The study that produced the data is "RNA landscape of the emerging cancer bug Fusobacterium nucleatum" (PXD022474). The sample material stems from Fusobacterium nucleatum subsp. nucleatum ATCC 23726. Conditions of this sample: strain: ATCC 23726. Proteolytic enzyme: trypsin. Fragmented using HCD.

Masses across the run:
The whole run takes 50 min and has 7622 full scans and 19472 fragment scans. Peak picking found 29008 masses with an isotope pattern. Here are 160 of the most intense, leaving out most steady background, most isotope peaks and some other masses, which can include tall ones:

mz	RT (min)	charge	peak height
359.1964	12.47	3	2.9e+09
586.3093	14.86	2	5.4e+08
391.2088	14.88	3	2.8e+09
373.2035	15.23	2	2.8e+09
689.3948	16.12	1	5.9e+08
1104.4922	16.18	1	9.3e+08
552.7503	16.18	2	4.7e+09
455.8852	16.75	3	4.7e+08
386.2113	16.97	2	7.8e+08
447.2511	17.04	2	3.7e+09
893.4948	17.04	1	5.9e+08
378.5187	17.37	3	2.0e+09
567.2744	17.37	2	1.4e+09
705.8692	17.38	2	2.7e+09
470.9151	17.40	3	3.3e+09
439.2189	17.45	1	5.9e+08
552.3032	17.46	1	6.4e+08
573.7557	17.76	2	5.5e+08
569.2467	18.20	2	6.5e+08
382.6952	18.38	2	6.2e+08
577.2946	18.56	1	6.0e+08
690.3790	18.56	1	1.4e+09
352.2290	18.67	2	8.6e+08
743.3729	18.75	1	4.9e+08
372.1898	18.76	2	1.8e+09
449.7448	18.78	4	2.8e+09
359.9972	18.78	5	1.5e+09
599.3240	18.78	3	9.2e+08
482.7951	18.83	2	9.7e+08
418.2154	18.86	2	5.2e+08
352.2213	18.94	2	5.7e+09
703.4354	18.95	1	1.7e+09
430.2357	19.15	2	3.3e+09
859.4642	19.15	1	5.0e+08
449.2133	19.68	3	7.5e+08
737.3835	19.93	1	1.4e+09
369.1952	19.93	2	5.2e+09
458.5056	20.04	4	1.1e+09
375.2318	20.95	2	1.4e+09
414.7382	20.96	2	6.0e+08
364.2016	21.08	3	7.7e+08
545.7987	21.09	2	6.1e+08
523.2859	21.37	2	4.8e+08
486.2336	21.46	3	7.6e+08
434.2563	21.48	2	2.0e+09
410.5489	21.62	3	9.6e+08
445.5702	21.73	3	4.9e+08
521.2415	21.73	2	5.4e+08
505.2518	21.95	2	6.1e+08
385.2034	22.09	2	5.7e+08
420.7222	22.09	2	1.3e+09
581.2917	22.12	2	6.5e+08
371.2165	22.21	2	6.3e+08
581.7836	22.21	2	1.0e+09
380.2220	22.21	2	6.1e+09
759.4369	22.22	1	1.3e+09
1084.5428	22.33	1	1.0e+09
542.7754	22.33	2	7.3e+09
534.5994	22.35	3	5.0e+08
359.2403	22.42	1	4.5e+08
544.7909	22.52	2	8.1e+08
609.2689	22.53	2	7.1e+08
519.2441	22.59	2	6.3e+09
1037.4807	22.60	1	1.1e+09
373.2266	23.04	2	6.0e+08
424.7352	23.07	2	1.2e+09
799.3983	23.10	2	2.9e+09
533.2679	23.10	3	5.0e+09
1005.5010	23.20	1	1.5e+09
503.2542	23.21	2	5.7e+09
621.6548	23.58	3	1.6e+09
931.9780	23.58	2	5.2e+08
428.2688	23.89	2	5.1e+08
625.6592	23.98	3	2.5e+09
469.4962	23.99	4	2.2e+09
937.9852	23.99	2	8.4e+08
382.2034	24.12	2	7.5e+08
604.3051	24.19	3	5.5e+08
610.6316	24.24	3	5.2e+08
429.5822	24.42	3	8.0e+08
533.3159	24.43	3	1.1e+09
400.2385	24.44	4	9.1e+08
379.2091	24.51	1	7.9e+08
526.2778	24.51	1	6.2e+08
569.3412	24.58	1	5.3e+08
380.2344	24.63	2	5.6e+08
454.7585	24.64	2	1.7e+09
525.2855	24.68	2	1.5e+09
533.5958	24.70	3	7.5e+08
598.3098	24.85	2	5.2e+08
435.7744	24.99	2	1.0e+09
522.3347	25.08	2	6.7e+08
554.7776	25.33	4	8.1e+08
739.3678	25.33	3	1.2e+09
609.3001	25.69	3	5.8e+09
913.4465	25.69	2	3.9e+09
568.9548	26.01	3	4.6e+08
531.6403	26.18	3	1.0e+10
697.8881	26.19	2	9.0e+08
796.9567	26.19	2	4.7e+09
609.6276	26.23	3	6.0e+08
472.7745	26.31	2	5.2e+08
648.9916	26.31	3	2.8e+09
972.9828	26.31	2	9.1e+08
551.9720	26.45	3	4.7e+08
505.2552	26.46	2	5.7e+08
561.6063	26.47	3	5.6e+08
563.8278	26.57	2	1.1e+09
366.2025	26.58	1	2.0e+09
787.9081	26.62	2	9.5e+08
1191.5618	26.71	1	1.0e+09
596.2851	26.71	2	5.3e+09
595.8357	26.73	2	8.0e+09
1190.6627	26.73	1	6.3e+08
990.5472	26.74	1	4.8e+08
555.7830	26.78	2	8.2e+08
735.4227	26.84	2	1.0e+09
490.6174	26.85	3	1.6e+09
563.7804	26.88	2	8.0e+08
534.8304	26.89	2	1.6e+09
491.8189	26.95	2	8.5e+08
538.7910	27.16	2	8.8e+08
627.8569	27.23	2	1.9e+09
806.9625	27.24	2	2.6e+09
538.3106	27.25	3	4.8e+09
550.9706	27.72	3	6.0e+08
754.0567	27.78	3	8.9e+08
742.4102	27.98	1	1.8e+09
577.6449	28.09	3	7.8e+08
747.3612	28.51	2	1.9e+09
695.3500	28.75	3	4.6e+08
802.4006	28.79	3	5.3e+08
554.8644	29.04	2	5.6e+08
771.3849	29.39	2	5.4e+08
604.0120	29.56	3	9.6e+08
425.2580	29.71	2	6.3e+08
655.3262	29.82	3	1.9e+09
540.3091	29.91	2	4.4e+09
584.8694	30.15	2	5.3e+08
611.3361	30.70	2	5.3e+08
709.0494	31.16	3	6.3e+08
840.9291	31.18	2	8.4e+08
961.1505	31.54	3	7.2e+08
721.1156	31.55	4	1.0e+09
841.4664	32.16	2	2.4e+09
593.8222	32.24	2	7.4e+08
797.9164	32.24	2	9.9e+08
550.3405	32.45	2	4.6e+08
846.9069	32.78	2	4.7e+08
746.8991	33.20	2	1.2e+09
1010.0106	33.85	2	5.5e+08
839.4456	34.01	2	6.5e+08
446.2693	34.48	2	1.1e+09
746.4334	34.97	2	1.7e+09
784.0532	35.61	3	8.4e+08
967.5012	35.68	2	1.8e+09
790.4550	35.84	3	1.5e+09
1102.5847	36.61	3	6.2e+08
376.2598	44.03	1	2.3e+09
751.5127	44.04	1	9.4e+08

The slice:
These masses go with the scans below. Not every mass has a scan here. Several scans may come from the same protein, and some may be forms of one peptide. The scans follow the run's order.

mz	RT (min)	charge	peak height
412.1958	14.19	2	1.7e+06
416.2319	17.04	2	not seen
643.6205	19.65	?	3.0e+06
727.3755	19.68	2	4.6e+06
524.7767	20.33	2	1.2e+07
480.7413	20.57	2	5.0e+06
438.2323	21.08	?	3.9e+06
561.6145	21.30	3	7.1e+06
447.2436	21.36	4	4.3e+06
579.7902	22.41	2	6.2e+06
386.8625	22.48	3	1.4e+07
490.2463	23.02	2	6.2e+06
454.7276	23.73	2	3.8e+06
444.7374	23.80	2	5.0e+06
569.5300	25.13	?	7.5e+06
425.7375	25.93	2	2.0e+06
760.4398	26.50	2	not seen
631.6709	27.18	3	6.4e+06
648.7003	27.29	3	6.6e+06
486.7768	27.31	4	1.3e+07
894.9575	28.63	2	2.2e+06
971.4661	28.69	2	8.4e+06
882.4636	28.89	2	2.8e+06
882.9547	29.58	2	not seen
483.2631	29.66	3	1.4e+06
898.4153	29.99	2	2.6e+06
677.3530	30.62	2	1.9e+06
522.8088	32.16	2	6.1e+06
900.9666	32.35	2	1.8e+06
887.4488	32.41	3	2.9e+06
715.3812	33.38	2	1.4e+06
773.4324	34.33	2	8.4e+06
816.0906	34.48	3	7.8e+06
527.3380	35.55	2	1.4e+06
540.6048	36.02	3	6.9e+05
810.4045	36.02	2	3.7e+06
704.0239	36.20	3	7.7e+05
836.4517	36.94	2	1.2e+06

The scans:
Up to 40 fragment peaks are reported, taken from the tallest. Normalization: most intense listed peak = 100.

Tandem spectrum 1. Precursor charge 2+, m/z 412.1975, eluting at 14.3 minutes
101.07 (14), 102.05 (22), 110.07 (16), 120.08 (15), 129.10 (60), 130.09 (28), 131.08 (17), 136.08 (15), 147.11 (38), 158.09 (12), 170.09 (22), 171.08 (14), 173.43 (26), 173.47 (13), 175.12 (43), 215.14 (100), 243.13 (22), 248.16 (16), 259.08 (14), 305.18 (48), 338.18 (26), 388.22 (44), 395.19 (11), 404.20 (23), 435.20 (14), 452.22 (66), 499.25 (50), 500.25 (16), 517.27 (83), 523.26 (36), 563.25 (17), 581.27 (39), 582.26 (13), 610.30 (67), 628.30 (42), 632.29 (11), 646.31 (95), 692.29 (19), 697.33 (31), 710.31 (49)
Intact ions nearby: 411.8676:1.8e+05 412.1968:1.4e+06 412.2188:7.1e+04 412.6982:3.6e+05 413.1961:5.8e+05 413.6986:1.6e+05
Fragment matches:
y1 147.11
y2 248.16
y3 305.18
y4 452.22
y5 581.27
y6 710.31
b2 243.13
y1-H2O 129.10
y1-NH3 130.09
y4-CH4SO 388.22
y4-NH3 435.20
y5-CH4SO 517.27
y5-H2O 563.25
y6-CH4SO 646.31
y6-H2O 692.29
a2 215.14
E immonium 102.05
Assignment: LEEM(+15.99)GTK
Conf.: 0.99
From: UDP-N-acetylglucosamine 1-carboxyvinyltransferase (murA, Q8RIQ1)

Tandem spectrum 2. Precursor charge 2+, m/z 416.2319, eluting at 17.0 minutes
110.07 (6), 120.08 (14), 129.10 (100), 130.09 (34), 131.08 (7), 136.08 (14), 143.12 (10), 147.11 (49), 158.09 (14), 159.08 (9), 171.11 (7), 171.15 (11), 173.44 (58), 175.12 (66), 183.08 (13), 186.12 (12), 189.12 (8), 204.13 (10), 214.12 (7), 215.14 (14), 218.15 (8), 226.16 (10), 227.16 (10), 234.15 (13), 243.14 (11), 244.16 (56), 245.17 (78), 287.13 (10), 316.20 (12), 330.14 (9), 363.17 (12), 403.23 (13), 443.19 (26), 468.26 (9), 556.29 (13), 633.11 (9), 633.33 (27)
Fragment matches: none
Assignment: none found

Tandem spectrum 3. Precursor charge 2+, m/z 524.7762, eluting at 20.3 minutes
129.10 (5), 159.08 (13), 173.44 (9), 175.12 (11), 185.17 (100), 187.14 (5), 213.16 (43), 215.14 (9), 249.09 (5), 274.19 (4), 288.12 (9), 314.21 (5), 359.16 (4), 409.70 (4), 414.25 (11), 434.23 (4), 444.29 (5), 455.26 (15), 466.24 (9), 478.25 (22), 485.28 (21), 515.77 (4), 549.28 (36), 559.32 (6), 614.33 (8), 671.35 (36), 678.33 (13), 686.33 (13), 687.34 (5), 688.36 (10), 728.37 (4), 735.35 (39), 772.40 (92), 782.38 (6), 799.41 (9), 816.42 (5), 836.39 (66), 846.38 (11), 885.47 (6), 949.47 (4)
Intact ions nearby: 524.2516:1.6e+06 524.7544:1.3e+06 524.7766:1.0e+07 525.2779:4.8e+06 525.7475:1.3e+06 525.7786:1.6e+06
Fragment matches:
y1 175.12
y2 274.19
y4 478.25
y5 549.28
y6 678.33
y7 735.35
y8 836.39
y9 949.47
b2 213.16
b3 314.21
y4-CH4SO 414.25
y5-CH4SO 485.28
y6-CH4SO 614.33
y7-CH4SO 671.35
y8-CH4SO 772.40
y8-H2O 2+ 409.70
y9-H2O 2+ 466.24
a2 185.17
prec-H2O 2+ 515.77
int TG 159.08
int LT-CO 187.14
int LT 215.14
int TGE 288.12
Assignment: VLTGEAGM(+15.99)VR
Conf.: 0.99
From: phosphoserine phosphatase (FN0091, Q8RH24)

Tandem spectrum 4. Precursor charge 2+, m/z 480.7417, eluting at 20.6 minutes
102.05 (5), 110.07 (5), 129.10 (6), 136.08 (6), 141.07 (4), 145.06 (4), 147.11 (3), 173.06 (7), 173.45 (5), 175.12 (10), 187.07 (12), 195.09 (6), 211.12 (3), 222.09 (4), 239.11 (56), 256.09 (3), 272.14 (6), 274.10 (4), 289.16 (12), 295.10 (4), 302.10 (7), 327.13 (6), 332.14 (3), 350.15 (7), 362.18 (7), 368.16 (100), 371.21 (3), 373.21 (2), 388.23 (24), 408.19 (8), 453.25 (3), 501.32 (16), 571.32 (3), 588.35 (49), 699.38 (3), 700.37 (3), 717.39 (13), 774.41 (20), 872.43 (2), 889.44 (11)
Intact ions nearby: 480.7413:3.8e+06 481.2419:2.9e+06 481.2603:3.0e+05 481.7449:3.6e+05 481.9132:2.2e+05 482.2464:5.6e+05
Fragment matches:
y1 175.12
y2 289.16
y3 388.23
y4 501.32
y5 588.35
y6 717.39
y7 774.41
y8 889.44
b2 187.07
y2-NH3 272.14
y3-NH3 371.21
y5-NH3 571.32
y6-H2O 699.38
int N(+0.98)G-CO 145.06
int N(+0.98)G 173.06
int GES-H2O 256.09
int GES 274.10
int N(+0.98)GE 302.10
E immonium 102.05
Assignment: AN(+0.98)GESLVNR
Conf.: 0.99
From: UDP-N-acetylglucosamine 1-carboxyvinyltransferase (murA, Q8RIQ1)

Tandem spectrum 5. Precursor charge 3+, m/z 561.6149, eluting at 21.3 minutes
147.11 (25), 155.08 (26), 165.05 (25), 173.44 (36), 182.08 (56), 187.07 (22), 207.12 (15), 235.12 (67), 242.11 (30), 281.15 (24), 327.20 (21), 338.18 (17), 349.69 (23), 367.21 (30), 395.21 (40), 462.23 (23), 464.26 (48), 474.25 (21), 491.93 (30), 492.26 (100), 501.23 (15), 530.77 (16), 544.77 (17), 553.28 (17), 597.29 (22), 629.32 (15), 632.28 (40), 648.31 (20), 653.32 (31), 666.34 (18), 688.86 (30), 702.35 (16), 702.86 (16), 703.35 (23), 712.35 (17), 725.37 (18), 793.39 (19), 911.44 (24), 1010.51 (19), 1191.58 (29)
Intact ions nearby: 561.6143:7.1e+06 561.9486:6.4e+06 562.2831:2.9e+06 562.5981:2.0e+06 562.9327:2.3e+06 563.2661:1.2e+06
Fragment matches:
y1 147.11
y10 1191.58
y11 2+ 653.32
y12 2+ 702.86
y9-NH3 2+ 530.77
y12 2+ M+1 703.35
Assignment: MFVNNKIEANM(+15.99)DIK
Conf.: 0.35
From: Outer membrane autotransporter barrel domain protein (HMPREF0397_2102, D5RFW7), if the peptide is right

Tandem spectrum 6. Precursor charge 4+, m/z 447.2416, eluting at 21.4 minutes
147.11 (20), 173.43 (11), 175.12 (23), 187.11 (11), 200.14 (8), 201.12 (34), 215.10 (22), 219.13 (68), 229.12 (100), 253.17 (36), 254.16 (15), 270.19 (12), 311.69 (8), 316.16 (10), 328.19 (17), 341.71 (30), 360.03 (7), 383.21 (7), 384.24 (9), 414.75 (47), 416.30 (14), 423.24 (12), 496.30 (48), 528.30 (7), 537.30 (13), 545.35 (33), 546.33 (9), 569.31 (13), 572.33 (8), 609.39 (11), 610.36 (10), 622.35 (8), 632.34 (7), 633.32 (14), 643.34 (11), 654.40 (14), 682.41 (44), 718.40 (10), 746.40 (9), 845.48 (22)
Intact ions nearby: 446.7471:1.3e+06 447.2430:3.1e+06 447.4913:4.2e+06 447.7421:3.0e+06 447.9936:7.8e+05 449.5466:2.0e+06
Fragment matches:
y1 175.12
y3 416.30
y4 545.35
y5 682.41
y5 2+ 341.71
y6 845.48
y6 2+ 423.24
y9 2+ 572.33
b2 270.19
b4 496.30
b5 643.34
y3-NH3 2+ 200.14
y8-NH3 2+ 528.30
b2-NH3 253.17
Assignment: IRPEM(+15.99)ANLYHELKR
Conf.: 0.99
From: phosphoserine phosphatase (FN0091, Q8RH24)

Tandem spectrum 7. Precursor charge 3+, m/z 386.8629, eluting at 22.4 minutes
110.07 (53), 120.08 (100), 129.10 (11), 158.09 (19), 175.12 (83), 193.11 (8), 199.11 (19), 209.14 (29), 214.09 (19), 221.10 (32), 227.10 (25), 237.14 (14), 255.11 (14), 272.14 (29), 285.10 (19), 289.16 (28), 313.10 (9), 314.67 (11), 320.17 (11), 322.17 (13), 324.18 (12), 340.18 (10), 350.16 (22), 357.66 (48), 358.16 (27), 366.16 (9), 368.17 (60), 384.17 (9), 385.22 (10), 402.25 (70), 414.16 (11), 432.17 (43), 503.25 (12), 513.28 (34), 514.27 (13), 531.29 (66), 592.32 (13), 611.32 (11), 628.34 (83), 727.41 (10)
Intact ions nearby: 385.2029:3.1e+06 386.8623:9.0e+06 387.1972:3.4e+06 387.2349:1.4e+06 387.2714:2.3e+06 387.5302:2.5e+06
Fragment matches:
y1 175.12
y2 289.16
y3 402.25
y4 531.29
y5 628.34
y5 2+ 314.67
y6 727.41
b3 432.17
y1-NH3 158.09
y2-NH3 272.14
y3-NH3 385.22
y4-H2O 513.28
y5-NH3 611.32
b3-CH4SO 368.17
b3-H2O 414.16
int PE-CO 199.11
int HV-CO 209.14
int PE 227.10
int HV 237.14
int M(+15.99)H 285.10
int M(+15.99)HV 384.17
H immonium 110.07
F immonium 120.08
Assignment: FM(+15.99)HVPELNR
Conf.: 0.99
From: UDP-N-acetylglucosamine 1-carboxyvinyltransferase (murA, Q8RIQ1)

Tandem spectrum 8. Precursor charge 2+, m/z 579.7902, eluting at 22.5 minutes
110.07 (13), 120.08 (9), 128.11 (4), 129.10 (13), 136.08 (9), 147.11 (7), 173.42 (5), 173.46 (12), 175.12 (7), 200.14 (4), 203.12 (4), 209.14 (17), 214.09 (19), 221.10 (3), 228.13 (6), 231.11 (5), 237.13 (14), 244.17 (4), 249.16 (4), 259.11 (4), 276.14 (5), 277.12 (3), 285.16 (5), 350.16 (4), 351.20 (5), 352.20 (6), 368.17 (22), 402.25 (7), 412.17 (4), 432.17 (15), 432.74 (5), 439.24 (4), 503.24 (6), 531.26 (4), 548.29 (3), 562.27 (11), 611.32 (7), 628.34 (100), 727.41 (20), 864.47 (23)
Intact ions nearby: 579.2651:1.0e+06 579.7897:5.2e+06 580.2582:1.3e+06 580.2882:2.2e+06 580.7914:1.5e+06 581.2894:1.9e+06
Same neutral mass as scan 7, at another charge and at about the same time. Recurring here: scan 7's b3, y1, y3, y5 and y6.
Fragment matches:
y1 175.12
y3 402.25
y5 628.34
y6 727.41
y7 864.47
y7 2+ 432.74
b3 432.17
y5-NH3 611.32
b2-CH4SO 231.11
b3-CH4SO 368.17
int LN-CO 200.14
int HV-CO 209.14
int LN 228.13
int HV 237.13
H immonium 110.07
F immonium 120.08
Assignment: FM(+15.99)HVPELNR
Conf.: 0.99
From: UDP-N-acetylglucosamine 1-carboxyvinyltransferase (murA, Q8RIQ1)

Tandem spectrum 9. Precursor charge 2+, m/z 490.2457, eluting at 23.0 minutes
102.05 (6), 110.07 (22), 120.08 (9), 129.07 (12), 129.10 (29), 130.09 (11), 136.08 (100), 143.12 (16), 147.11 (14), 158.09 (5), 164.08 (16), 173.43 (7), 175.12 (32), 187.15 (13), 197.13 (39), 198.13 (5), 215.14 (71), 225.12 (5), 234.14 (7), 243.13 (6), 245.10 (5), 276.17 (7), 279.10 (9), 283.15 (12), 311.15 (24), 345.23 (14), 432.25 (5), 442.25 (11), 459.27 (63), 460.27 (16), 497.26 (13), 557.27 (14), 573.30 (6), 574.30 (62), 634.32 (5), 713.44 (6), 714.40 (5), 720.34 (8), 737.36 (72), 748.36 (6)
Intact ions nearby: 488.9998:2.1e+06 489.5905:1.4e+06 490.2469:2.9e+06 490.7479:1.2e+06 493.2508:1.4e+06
Fragment matches:
y1 175.12
y3 345.23
y4 459.27
y5 574.30
y6 737.36
b2 243.13
y1-NH3 158.09
y4-NH3 442.25
y5-NH3 557.27
y6-NH3 720.34
b2-H2O 225.12
a1 102.05
a2 215.14
int YD 279.10
Y immonium 136.08
Assignment: EIYDNGLR
Conf.: 0.95
From: phosphoserine phosphatase (FN0091, Q8RH24)

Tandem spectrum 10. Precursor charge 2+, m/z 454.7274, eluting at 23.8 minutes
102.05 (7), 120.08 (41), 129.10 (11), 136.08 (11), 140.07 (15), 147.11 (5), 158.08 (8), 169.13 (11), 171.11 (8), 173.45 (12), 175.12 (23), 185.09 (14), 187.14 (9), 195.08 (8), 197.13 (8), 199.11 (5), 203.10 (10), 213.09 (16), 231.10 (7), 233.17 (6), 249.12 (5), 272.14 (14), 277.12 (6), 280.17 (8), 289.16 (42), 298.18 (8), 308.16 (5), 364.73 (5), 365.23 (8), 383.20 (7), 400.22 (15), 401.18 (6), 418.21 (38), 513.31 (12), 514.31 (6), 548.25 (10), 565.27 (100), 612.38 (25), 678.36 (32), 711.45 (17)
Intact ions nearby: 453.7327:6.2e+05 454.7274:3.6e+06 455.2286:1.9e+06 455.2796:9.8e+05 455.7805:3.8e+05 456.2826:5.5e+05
Fragment matches:
y1 175.12
y2 289.16
y3 418.21
y4 565.27
y5 678.36
b2 231.10
y2-NH3 272.14
y4-NH3 548.25
b2-H2O 213.09
a1 102.05
a2 203.10
int FE-CO 249.12
int FE 277.12
F immonium 120.08
Assignment: ETIFENR
Conf.: 0.99
From: UDP-N-acetylglucosamine 1-carboxyvinyltransferase (murA, Q8RIQ1)

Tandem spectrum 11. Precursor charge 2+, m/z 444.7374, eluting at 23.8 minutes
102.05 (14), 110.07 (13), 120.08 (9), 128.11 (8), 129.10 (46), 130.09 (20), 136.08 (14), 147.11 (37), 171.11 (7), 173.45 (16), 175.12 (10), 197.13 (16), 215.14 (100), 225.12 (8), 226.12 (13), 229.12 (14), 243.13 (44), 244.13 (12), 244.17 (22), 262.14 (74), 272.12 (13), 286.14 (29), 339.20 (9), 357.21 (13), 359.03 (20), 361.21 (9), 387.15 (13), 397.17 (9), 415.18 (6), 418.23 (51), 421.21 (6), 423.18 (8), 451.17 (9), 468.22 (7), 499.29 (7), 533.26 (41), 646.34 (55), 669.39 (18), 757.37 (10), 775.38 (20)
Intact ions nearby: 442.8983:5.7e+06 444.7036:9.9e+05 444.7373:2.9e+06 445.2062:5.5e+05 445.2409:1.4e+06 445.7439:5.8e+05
Fragment matches:
y1 147.11
y2 262.14
y3 361.21
y4 418.23
y5 533.26
y6 646.34
y7 775.38
b2 243.13
y1-H2O 129.10
y1-NH3 130.09
y7-H2O 757.37
b2-H2O 225.12
a2 215.14
int ID 229.12
int DGV 272.12
int IDG 286.14
int EIDG 415.18
E immonium 102.05
Assignment: LEIDGVDK
Conf.: 0.50
Alternatives: IEIDGVDK (0.50)
Mass alone cannot separate the I and L versions.
From: UDP-N-acetylglucosamine 1-carboxyvinyltransferase (murA, Q8RIQ1)

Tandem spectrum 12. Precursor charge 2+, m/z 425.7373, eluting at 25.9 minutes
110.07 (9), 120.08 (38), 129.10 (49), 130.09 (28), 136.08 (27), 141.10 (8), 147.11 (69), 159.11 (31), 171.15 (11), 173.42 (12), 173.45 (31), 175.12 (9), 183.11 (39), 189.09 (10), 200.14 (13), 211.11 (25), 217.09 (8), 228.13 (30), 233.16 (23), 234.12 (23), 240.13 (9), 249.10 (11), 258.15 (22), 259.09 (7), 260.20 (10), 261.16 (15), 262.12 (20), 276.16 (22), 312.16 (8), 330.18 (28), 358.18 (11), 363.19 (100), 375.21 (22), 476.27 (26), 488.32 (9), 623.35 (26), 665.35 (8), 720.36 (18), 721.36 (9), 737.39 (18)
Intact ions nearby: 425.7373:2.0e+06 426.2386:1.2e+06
Fragment matches:
y1 147.11
y2 276.16
y3 363.19
y4 476.27
y5 623.35
y6 737.39
b2 228.13
y1-H2O 129.10
y1-NH3 130.09
y2-H2O 258.15
y6-NH3 720.36
b2-NH3 211.11
b3-NH3 358.18
a2 200.14
int FI-CO 233.16
int NF-CO 234.12
int FI 261.16
int NF 262.12
F immonium 120.08
Assignment: LNFISEK
Conf.: 0.99
From: Transposase (HMPREF0397_0023, D5R9Y8)

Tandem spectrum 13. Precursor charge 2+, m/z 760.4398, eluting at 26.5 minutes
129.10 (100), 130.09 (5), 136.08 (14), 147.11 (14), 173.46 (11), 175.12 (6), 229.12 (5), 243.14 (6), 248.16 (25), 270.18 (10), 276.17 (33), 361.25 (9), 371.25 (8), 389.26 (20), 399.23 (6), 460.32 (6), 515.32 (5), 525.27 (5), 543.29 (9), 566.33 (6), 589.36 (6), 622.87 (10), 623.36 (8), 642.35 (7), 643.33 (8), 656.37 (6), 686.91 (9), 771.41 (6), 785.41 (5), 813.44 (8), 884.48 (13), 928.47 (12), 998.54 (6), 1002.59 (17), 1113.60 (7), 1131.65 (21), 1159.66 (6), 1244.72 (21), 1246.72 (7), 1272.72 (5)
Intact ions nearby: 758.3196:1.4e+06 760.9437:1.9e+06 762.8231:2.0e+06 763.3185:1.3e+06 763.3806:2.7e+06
Fragment matches:
y1 147.11
y2 248.16
y3 361.25
y4 460.32
y5 589.36
y9 1002.59
y10 1131.65
y10 2+ 566.33
y11 1244.72
y11 2+ 622.87
y12 2+ 686.91
b2 276.17
b3 389.26
b10 1159.66
b11 1272.72
y1-H2O 129.10
y1-NH3 130.09
b3-H2O 371.25
int EV 229.12
int IE 243.14
Assignment: FKIEGDKLEVLTK
Conf.: 0.99
From: UDP-N-acetylglucosamine 1-carboxyvinyltransferase (murA, Q8RIQ1)

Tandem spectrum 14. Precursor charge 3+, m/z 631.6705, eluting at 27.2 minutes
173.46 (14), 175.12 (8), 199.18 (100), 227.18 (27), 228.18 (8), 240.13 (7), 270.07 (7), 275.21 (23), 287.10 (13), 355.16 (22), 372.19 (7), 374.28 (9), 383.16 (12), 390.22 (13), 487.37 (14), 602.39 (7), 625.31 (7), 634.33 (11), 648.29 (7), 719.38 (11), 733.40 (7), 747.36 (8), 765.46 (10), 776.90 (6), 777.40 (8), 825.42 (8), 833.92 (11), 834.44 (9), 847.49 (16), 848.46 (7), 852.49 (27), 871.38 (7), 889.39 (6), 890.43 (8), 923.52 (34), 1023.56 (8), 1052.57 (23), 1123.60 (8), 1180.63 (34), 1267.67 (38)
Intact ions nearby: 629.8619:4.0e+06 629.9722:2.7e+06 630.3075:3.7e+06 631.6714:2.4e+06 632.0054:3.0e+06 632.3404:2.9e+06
Fragment matches:
y2 275.21
y3 374.28
y4 487.37
y5 602.39
y6 765.46
y7 852.49
y8 923.52
y9 1052.57
y10 1123.60
y11 1180.63
y12 1267.67
y12 2+ 634.33
y14 2+ 719.38
y15 2+ 776.90
y16 2+ 833.92
b2 227.18
y16-NH3 2+ 825.42
a2 199.18
int NN(+0.98)G 287.10
y15 2+ M+1 777.40
Assignment: IINN(+0.98)GLSGAEASYDLVKK
Conf.: 0.95
From: UDP-N-acetylglucosamine 1-carboxyvinyltransferase (murA, Q8RIQ1)

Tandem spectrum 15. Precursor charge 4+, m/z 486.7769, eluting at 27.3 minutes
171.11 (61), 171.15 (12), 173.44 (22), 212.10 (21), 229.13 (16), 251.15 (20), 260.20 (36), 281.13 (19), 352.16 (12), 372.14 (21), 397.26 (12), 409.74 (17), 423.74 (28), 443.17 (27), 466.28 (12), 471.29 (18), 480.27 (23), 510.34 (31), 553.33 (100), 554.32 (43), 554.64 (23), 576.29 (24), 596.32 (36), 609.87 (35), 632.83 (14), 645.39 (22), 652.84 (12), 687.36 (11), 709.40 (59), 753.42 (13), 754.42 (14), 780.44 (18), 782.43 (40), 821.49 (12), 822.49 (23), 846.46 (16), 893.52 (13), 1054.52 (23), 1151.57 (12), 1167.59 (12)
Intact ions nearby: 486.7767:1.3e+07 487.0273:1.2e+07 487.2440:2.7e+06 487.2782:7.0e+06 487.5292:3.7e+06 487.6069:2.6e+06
Fragment matches:
y2 260.20
y3 397.26
y4 510.34
y7 821.49
y10 2+ 553.33
y11 2+ 609.87
y12 2+ 645.39
y15 2+ 782.43
b2 171.11
int PGG 212.10
int PGGC(+57.02) 372.14
int PGGC(+57.02)A 443.17
Assignment: VALPGGC(+57.02)AIGARPVDLHLK
Conf.: 0.99
From: UDP-N-acetylglucosamine 1-carboxyvinyltransferase (murA, Q8RIQ1)

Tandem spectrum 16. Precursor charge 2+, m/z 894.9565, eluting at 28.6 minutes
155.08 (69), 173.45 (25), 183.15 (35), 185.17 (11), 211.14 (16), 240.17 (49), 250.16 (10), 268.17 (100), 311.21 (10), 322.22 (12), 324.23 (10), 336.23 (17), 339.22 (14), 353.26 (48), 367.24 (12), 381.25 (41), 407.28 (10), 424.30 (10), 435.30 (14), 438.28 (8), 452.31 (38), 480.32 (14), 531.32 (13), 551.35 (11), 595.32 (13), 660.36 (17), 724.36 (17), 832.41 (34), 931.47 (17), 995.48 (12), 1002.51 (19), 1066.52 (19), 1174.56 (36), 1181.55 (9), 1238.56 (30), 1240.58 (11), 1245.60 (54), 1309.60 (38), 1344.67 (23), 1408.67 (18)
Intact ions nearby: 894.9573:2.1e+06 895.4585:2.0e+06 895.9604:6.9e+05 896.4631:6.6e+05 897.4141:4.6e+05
Fragment matches:
y5 595.32
y6 724.36
y9 995.48
y10 1066.52
y11 1181.55
y12 1238.56
y13 1309.60
y14 1408.67
b2 155.08
b3 268.17
b4 381.25
b5 480.32
y5-CH4SO 531.32
y6-CH4SO 660.36
y8-CH4SO 832.41
y10-CH4SO 1002.51
y12-CH4SO 1174.56
y13-CH4SO 1245.60
y14-CH4SO 1344.67
b3-H2O 250.16
a3 240.17
a4 353.26
int PI-CO 183.15
int PI 211.14
int PIL 324.23
Assignment: GPILVAGDAVGDESM(+15.99)LTK
Conf.: 0.99
From: phosphoserine phosphatase (FN0091, Q8RH24)

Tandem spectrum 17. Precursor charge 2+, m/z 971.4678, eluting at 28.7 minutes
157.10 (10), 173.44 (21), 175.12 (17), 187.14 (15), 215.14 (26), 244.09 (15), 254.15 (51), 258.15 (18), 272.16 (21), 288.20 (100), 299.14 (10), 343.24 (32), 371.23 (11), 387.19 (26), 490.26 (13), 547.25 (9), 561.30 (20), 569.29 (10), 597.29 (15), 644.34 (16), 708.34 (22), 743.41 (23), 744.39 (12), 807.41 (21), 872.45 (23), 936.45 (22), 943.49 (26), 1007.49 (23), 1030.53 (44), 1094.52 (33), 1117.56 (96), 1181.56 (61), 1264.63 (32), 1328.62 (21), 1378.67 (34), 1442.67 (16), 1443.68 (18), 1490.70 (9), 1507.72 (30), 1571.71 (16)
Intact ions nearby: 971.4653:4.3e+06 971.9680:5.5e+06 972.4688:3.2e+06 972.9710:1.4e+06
Fragment matches:
y1 175.12
y2 288.20
y4 490.26
y5 561.30
y6 708.34
y7 807.41
y8 936.45
y9 1007.49
y10 1094.52
y11 1181.56
y12 1328.62
y13 1442.67
y14 1571.71
b2 215.14
b3 272.16
b4 371.23
y6-CH4SO 644.34
y7-CH4SO 743.41
y8-CH4SO 872.45
y9-CH4SO 943.49
y10-CH4SO 1030.53
y11-CH4SO 1117.56
y12-CH4SO 1264.63
y13-CH4SO 1378.67
y14-CH4SO 1507.72
b3-H2O 254.15
b6-NH3 597.29
a2 187.14
a4 343.24
int GV 157.10
int EN 244.09
int TGV 258.15
int TGVE 387.19
y13 M+1 1443.68
Assignment: ITGVENFSSAEVM(+15.99)ASDLR
Conf.: 0.99
From: UDP-N-acetylglucosamine 1-carboxyvinyltransferase (murA, Q8RIQ1)

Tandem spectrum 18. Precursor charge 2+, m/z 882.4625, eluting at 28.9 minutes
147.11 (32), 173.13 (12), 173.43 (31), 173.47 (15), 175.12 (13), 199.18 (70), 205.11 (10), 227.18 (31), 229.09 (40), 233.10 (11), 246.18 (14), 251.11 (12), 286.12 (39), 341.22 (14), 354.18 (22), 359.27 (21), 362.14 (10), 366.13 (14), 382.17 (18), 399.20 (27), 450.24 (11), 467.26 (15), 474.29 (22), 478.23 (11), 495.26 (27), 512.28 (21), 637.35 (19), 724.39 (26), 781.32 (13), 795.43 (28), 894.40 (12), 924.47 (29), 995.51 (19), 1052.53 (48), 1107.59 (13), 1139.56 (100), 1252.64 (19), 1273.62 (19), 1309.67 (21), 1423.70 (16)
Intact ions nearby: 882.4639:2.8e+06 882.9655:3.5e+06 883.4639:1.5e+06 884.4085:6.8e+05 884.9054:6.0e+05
Fragment matches:
y1 147.11
y2 246.18
y3 359.27
y4 474.29
y5 637.35
y6 724.39
y7 795.43
y8 924.47
y9 995.51
y10 1052.53
y11 1139.56
y12 1252.64
y13 1309.67
y14 1423.70
b2 227.18
b3 341.22
b5 512.28
b5-NH3 495.26
b13-NH3 1273.62
a2 199.18
int NN 229.09
int NNG 286.12
int SYD 366.13
int INNG 399.20
Assignment: IINNGLSGAEASYDLVK
Conf.: 0.99
From: UDP-N-acetylglucosamine 1-carboxyvinyltransferase (murA, Q8RIQ1)

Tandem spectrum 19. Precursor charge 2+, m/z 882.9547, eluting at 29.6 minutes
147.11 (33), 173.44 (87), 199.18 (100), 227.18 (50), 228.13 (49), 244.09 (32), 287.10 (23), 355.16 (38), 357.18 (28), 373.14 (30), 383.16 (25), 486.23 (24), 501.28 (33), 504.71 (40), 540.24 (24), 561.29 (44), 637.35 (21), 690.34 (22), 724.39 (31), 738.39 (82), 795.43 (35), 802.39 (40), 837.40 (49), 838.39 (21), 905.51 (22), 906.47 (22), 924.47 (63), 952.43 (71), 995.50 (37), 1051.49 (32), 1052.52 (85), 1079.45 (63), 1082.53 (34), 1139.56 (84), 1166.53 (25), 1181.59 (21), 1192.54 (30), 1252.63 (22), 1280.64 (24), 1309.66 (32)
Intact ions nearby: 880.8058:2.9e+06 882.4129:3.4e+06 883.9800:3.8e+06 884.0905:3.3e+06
Compared with scan 18, the neutral mass is about 0.98 Da heavier. Recurring here: that scan's y6, y7, y8, y9, y10, y11, y12 and y13.
Fragment matches:
y1 147.11
y5 637.35
y6 724.39
y7 795.43
y8 924.47
y9 995.50
y10 1052.52
y11 1139.56
y12 1252.63
y13 1309.66
b2 227.18
a2 199.18
int IN 228.13
int NN(+0.98)G 287.10
Assignment: IINN(+0.98)GLSGAEASYDLVK
Conf.: 0.80
Alternatives: IIN(+0.98)NGLSGAEASYDLVK (0.15)
The doubt is over which residue is modified.
From: UDP-N-acetylglucosamine 1-carboxyvinyltransferase (murA, Q8RIQ1)

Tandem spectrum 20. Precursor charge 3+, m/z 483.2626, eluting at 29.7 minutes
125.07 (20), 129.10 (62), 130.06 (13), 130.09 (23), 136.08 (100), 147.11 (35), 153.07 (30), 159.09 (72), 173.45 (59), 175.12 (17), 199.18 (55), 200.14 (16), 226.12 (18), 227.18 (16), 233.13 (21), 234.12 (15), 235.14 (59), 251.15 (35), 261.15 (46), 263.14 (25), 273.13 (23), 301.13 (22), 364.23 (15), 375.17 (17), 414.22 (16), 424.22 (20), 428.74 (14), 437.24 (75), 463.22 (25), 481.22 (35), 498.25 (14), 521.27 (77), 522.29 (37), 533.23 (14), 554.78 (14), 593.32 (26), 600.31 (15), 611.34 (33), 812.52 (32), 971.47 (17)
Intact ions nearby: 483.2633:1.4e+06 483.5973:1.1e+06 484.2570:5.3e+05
Fragment matches:
y1 147.11
y2 261.15
y3 424.22
y4 521.27
y7 971.47
y8 2+ 554.78
b2 227.18
y1-H2O 129.10
y1-NH3 130.09
a2 199.18
int LLH 364.23
int PYN 375.17
int LHY 414.22
Y immonium 136.08
W immonium 159.09
Assignment: LLLHYTWPYNK
Conf.: 0.99
From: Autotransporter beta-domain protein (HMPREF0397_1159, D5RD74)

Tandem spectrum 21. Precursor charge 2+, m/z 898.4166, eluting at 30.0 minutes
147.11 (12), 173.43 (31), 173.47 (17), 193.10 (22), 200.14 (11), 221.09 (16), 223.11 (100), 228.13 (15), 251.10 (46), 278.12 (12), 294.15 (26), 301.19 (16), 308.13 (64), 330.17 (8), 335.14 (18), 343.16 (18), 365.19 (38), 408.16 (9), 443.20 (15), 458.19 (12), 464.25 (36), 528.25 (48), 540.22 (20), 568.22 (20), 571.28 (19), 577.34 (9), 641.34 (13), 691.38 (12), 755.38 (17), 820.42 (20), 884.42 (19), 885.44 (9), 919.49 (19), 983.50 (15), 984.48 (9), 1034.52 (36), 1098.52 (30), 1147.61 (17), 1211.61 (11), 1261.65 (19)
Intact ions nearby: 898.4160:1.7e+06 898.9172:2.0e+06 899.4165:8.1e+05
Fragment matches:
y1 147.11
y2 294.15
y3 365.19
y4 528.25
y5 641.34
y6 755.38
y7 884.42
y8 983.50
y9 1098.52
y10 1211.61
b2 251.10
b3 308.13
y3-CH4SO 301.19
y4-CH4SO 464.25
y5-CH4SO 577.34
y6-CH4SO 691.38
y7-CH4SO 820.42
y8-CH4SO 919.49
y9-CH4SO 1034.52
y10-CH4SO 1147.61
y11-CH4SO 1261.65
a2 223.11
int YG-CO 193.10
int NL-CO 200.14
int YG 221.09
int NL 228.13
int YN 278.12
int GYN 335.14
int NLD 343.16
int DVEN 458.19
Assignment: SYGYNLDVENIYAM(+15.99)K
Conf.: 0.99
From: phosphoserine phosphatase (FN0091, Q8RH24)

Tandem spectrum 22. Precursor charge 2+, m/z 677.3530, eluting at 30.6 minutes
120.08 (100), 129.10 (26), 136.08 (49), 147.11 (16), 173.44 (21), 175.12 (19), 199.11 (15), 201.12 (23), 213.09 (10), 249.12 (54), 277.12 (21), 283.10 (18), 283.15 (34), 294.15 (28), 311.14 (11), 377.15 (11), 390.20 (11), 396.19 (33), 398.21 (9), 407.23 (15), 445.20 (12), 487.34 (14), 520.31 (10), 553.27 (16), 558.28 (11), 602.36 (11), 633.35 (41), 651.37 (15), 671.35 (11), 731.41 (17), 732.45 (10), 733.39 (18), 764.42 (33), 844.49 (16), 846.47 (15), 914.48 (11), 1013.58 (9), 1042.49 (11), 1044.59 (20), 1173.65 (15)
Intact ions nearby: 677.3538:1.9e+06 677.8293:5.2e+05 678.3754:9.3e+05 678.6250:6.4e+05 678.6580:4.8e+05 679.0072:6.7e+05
Fragment matches:
y1 147.11
y2 294.15
y3 407.23
y4 520.31
b2 277.12
y1-H2O 129.10
y3-NH3 390.20
y7-NH3 844.49
y9-CH4SO 1013.58
a2 249.12
F immonium 120.08
Assignment: FEDTEVLLIM(+15.99)K
Conf.: 0.99
From: phosphoserine phosphatase (FN0091, Q8RH24)

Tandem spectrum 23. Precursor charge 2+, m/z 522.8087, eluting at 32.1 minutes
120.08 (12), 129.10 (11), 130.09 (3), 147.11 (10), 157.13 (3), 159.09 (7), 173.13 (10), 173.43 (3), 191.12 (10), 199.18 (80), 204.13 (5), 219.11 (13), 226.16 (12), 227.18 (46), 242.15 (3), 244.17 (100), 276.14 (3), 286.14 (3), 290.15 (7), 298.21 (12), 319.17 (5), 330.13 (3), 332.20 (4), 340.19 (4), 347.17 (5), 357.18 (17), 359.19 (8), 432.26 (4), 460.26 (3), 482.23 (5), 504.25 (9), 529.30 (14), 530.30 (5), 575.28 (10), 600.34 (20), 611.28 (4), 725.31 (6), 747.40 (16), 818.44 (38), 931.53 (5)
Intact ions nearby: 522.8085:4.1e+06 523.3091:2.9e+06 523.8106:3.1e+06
Fragment matches:
y1 147.11
y2 244.17
y3 359.19
y5 529.30
y6 600.34
y7 747.40
y8 818.44
y9 931.53
b2 227.18
b3 298.21
y1-H2O 129.10
y1-NH3 130.09
y2-H2O 226.16
a2 199.18
int AF-CO 191.12
int AF 219.11
int AGL 242.15
int FAG 276.14
int GLD 286.14
int AFA 290.15
int LAF 332.20
int AFAG 347.17
int AGLD 357.18
F immonium 120.08
Assignment: LLAFAGLDPK
Conf.: 0.99
From: Transposase (HMPREF0397_0023, D5R9Y8)

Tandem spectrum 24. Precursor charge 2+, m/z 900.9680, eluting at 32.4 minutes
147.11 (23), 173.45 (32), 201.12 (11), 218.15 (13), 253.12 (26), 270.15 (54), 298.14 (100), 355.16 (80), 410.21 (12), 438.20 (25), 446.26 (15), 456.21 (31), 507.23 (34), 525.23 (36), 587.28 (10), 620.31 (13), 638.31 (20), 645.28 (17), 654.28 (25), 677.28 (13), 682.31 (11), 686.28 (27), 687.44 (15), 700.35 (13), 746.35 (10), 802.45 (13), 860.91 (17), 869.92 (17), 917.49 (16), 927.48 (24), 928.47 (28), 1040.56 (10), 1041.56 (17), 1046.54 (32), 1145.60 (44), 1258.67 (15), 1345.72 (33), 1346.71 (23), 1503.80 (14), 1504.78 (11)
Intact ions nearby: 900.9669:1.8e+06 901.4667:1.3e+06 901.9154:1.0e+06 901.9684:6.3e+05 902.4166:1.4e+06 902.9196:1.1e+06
Fragment matches: none
Assignment: unassigned

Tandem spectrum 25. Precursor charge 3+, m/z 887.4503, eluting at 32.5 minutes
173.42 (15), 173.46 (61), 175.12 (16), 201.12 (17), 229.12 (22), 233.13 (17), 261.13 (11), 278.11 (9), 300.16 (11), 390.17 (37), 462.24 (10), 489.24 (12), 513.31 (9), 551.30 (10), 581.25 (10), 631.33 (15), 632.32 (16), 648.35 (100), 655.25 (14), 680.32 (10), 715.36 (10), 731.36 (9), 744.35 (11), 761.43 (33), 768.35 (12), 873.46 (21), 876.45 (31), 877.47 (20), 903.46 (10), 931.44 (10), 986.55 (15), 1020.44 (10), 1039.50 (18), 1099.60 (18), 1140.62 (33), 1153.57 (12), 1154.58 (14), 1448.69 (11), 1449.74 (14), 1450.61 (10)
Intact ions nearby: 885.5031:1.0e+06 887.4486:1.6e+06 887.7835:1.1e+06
Fragment matches:
y1 175.12
y4 551.30
y5 648.35
y6 761.43
y7 876.45
y9 1153.57
b8 873.46
b9 986.55
y5-NH3 631.33
y9 M+1 1154.58
Assignment: LKSTTDNILIDEYNYDIPFTQR picked at isotope +1
Conf.: 0.70
Alternatives: LKSTTDNILLDEYNYDIPFTQR picked at isotope +1 (0.20)
Mass alone cannot separate the I and L versions.
From: phosphoserine phosphatase (FN0091, Q8RH24)

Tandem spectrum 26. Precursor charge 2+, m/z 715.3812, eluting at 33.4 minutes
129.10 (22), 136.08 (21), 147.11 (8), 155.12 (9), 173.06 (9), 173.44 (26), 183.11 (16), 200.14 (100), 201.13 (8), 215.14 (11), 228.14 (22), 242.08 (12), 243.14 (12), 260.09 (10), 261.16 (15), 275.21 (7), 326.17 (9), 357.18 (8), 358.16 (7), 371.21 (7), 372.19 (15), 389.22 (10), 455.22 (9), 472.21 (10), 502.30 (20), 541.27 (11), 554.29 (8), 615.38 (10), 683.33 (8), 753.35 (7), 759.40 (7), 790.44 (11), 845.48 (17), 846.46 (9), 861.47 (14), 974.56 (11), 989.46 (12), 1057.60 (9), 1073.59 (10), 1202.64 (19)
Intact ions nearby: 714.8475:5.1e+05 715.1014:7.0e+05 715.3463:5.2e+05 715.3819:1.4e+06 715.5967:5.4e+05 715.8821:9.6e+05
Fragment matches:
y1 147.11
y2 261.16
y3 389.22
y4 502.30
y5 615.38
y7 845.48
y9 1073.59
y10 1202.64
b2 228.14
b3 357.18
b4 472.21
y1-H2O 129.10
y3-H2O 371.21
y3-NH3 372.19
a2 200.14
int TL 215.14
int IE 243.14
Assignment: NIEDIETLLQNK
Conf.: 0.99
From: Polysaccharide deacetylase (HMPREF0397_0556, D5RBH1)

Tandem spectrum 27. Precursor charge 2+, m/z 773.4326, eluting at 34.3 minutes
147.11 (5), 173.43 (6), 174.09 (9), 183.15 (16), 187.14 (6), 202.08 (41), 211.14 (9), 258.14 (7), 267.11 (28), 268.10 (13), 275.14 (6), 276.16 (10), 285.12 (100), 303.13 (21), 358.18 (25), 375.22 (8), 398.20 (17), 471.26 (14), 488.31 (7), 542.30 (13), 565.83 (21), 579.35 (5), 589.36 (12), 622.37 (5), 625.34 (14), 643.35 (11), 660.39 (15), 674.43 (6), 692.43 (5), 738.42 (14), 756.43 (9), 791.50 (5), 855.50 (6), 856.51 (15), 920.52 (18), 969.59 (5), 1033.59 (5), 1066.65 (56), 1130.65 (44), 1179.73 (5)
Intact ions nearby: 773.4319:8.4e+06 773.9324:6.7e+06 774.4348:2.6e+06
Fragment matches:
y1 147.11
y2 276.16
y3 375.22
y4 488.31
y5 589.36
y6 660.39
y8 920.52
y9 1033.59
y10 1130.65
y10 2+ 565.83
y11 2+ 622.37
b2 202.08
b3 303.13
y2-H2O 258.14
y8-CH4SO 856.51
y10-CH4SO 1066.65
y11-CH4SO 1179.73
b3-H2O 285.12
b4-H2O 398.20
a2 174.09
a3 275.14
int LP-CO 183.15
int LP 211.14
int PIM(+15.99) 358.18
int PIM(+15.99)IA 542.30
int PIM(+15.99)IAT 643.35
Assignment: NSTLPIM(+15.99)IATLVEK
Conf.: 0.99
From: UDP-N-acetylglucosamine 1-carboxyvinyltransferase (murA, Q8RIQ1)

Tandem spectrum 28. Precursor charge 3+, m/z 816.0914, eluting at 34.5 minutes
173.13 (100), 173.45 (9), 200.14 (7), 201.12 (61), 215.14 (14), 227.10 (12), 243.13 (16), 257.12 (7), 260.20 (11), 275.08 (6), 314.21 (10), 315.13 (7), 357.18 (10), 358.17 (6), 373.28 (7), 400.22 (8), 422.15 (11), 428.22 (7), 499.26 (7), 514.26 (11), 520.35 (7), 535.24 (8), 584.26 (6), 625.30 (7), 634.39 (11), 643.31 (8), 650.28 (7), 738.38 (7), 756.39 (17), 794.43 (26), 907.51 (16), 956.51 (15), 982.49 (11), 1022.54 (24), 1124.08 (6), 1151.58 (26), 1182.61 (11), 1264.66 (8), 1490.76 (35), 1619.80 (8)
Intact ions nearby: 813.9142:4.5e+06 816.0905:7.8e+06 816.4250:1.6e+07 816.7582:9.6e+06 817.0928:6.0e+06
Fragment matches:
y2 260.20
y3 373.28
y4 520.35
y5 634.39
y6 794.43
y7 907.51
y8 1022.54
y9 1151.58
y10 1264.66
y12 1490.76
y13 1619.80
b2 201.12
b3 314.21
b9 956.51
b11 1182.61
a2 173.13
int AK 200.14
int LE-CO 215.14
int EP 227.10
int LE 243.13
int NAA 257.12
int C(+57.02)N 275.08
int ENA 315.13
int LEN 357.18
int AAKE 400.22
int C(+57.02)NF 422.15
int LENA 428.22
int LC(+57.02)NF 535.24
Assignment: TVLENAAKEPEIEDLC(+57.02)NFLIK
Conf.: 0.99
From: UDP-N-acetylglucosamine 1-carboxyvinyltransferase (murA, Q8RIQ1)

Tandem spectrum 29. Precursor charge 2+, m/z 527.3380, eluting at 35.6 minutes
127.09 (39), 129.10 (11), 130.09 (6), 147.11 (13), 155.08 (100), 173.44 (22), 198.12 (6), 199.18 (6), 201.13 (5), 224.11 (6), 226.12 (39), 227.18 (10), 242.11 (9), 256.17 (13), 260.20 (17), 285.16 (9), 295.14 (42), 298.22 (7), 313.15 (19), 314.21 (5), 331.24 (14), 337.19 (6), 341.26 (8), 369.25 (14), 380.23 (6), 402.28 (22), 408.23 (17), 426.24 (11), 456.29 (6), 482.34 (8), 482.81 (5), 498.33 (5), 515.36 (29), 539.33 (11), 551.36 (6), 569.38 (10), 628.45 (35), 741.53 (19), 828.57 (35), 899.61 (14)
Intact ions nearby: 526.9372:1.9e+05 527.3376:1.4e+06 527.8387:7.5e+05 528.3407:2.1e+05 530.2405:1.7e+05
Fragment matches:
y1 147.11
y2 260.20
y3 331.24
y4 402.28
y5 515.36
y6 628.45
y7 741.53
y8 828.57
y9 899.61
b2 155.08
b3 226.12
b4 313.15
b5 426.24
b6 539.33
y1-H2O 129.10
y1-NH3 130.09
y3-NH3 314.21
y5-NH3 498.33
b4-H2O 295.14
b5-H2O 408.23
a2 127.09
a3 198.12
a4 285.16
int LI-CO 199.18
int SL 201.13
int LI 227.18
int LAA 256.17
int ILA 298.22
int ILAA 369.25
Assignment: (+26.02)-AGASLILAALK
Conf.: 0.90
From: UDP-N-acetylglucosamine 1-carboxyvinyltransferase (murA, Q8RIQ1)

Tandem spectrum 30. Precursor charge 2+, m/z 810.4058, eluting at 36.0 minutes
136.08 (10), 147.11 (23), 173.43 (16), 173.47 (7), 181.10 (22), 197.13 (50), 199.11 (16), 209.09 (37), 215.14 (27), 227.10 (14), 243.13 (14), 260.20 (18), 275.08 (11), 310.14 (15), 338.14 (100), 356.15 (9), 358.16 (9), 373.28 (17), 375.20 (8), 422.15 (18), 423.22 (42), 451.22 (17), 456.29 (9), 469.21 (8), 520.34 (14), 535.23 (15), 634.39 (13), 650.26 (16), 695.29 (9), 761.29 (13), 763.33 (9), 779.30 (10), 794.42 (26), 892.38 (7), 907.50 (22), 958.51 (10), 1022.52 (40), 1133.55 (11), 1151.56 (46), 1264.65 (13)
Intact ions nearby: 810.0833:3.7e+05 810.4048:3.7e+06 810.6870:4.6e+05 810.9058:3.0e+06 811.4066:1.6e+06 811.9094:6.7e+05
Compared with scan 28, the neutral mass is about 826.46 Da lighter. Recurring here: that scan's y3, y4, y5, y6, y7, y8, y9 and y10. Moved by the same mass: that scan's b11 to 356.15 (b3 here).
Fragment matches:
y1 147.11
y2 260.20
y3 373.28
y4 520.34
y5 634.39
y6 794.42
y7 907.50
y8 1022.52
y9 1151.56
y10 1264.65
b2 227.10
b3 356.15
y9-H2O 1133.55
b2-H2O 209.09
b3-H2O 338.14
b4-H2O 451.22
b6-H2O 695.29
a2 199.11
int EI-CO 215.14
int EI 243.13
int C(+57.02)N 275.08
int NFL 375.20
int LC(+57.02)NF 535.23
Assignment: EPEIEDLC(+57.02)NFLIK
Conf.: 0.99
From: UDP-N-acetylglucosamine 1-carboxyvinyltransferase (murA, Q8RIQ1)

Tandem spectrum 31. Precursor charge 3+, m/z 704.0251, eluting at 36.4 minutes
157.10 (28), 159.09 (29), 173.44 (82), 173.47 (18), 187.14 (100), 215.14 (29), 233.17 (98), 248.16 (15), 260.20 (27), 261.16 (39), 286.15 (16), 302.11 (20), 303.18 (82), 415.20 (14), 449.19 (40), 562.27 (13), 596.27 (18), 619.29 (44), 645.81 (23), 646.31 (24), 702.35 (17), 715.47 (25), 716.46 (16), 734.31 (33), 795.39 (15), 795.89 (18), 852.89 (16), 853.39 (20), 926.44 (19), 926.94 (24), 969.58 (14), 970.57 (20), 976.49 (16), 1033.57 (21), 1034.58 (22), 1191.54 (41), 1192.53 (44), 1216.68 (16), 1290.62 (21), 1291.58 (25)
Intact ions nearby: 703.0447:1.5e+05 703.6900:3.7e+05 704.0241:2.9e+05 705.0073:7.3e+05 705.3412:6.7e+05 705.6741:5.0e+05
Fragment matches: none
Assignment: unassigned

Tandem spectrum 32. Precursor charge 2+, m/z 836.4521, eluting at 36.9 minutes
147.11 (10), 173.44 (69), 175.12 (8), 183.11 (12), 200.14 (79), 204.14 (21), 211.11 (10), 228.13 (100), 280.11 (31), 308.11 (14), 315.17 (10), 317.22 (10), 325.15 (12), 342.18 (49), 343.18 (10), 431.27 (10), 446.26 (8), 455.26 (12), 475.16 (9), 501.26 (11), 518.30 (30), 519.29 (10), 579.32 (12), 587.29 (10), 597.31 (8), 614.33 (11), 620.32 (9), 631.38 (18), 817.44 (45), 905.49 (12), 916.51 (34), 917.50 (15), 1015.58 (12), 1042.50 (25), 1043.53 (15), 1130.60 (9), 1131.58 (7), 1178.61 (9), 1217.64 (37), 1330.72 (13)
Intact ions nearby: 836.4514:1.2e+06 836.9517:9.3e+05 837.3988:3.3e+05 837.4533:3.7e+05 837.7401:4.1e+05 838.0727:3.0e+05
Fragment matches:
y1 147.11
y2 204.14
y3 317.22
y4 431.27
y5 518.30
y6 631.38
y8 817.44
y9 916.51
y10 1015.58
y11 1130.60
y12 1217.64
y13 1330.72
b2 228.13
b3 342.18
b4 455.26
y5-NH3 501.26
b2-NH3 211.11
b3-NH3 325.15
a2 200.14
int NIS 315.17
Assignment: NLNISDVVGEISNIGK
Conf.: 0.99
From: TIGR03545 family protein (HMPREF0397_0789, D5RC54)

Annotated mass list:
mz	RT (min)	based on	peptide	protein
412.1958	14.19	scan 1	LEEM(+15.99)GTK	murA
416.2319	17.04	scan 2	unknown	-
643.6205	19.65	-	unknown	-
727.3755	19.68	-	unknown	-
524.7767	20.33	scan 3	VLTGEAGM(+15.99)VR	phosphoserine phosphatase (Q8RH24)
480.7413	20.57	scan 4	AN(+0.98)GESLVNR	murA
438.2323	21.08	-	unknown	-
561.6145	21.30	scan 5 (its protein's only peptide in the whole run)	MFVNNKIEANM(+15.99)DIK (only a guess)	Outer membrane autotransporter barrel domain protein (D5RFW7), if the peptide is right (rests on one peptide)
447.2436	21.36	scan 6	IRPEM(+15.99)ANLYHELKR	phosphoserine phosphatase (Q8RH24)
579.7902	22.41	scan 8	FM(+15.99)HVPELNR	murA
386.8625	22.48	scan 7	FM(+15.99)HVPELNR	murA
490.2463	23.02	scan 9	EIYDNGLR	phosphoserine phosphatase (Q8RH24)
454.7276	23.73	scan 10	ETIFENR	murA
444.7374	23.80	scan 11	LEIDGVDK (I or L uncertain)	murA
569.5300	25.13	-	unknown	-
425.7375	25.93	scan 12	LNFISEK	Transposase (D5R9Y8)
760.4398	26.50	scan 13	FKIEGDKLEVLTK	murA
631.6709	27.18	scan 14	IINN(+0.98)GLSGAEASYDLVKK	murA
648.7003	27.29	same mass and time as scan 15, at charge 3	VALPGGC(+57.02)AIGARPVDLHLK	murA
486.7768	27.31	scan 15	VALPGGC(+57.02)AIGARPVDLHLK	murA
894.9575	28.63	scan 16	GPILVAGDAVGDESM(+15.99)LTK	phosphoserine phosphatase (Q8RH24)
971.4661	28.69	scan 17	ITGVENFSSAEVM(+15.99)ASDLR	murA
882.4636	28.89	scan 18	IINNGLSGAEASYDLVK	murA
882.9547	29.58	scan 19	IINN(+0.98)GLSGAEASYDLVK (site uncertain)	murA
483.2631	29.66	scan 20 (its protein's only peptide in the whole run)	LLLHYTWPYNK	Autotransporter beta-domain protein (D5RD74) (rests on one peptide)
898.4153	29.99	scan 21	SYGYNLDVENIYAM(+15.99)K	phosphoserine phosphatase (Q8RH24)
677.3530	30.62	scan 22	FEDTEVLLIM(+15.99)K	phosphoserine phosphatase (Q8RH24)
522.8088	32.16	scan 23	LLAFAGLDPK	Transposase (D5R9Y8)
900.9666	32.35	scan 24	unknown	-
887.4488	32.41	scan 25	LKSTTDNILIDEYNYDIPFTQR picked at isotope +1 (I or L uncertain)	phosphoserine phosphatase (Q8RH24)
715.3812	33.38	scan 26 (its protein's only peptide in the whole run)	NIEDIETLLQNK	Polysaccharide deacetylase (D5RBH1) (rests on one peptide)
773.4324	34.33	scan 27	NSTLPIM(+15.99)IATLVEK	murA
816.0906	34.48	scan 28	TVLENAAKEPEIEDLC(+57.02)NFLIK	murA
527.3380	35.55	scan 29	(+26.02)-AGASLILAALK	murA
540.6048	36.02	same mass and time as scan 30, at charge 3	EPEIEDLC(+57.02)NFLIK	murA
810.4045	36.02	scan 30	EPEIEDLC(+57.02)NFLIK	murA
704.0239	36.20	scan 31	unknown	-
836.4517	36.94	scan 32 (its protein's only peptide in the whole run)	NLNISDVVGEISNIGK	TIGR03545 family protein (D5RC54) (rests on one peptide)

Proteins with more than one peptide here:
- Scans 1, 4, 7, 8, 10, 11, 13, 14, 15, 17, 18, 19, 27, 28, 29 and 30: 14 peptides of UDP-N-acetylglucosamine 1-carboxyvinyltransferase (murA, Q8RIQ1). These scans cover residues 24-37, 75-92, 112-130, 183-203, 216-223, 269-288, 328-343 and 357-394 of its 423 residues.
- Scans 3, 6, 9, 16, 21, 22 and 25: 7 peptides of phosphoserine phosphatase (FN0091, Q8RH24). These scans cover residues 198-229, 253-289 and 308-336 of its 366 residues.
- Scans 12 and 23: 2 peptides of Transposase (HMPREF0397_0023, D5R9Y8). These scans cover residues 117-123 and 297-306 of its 391 residues.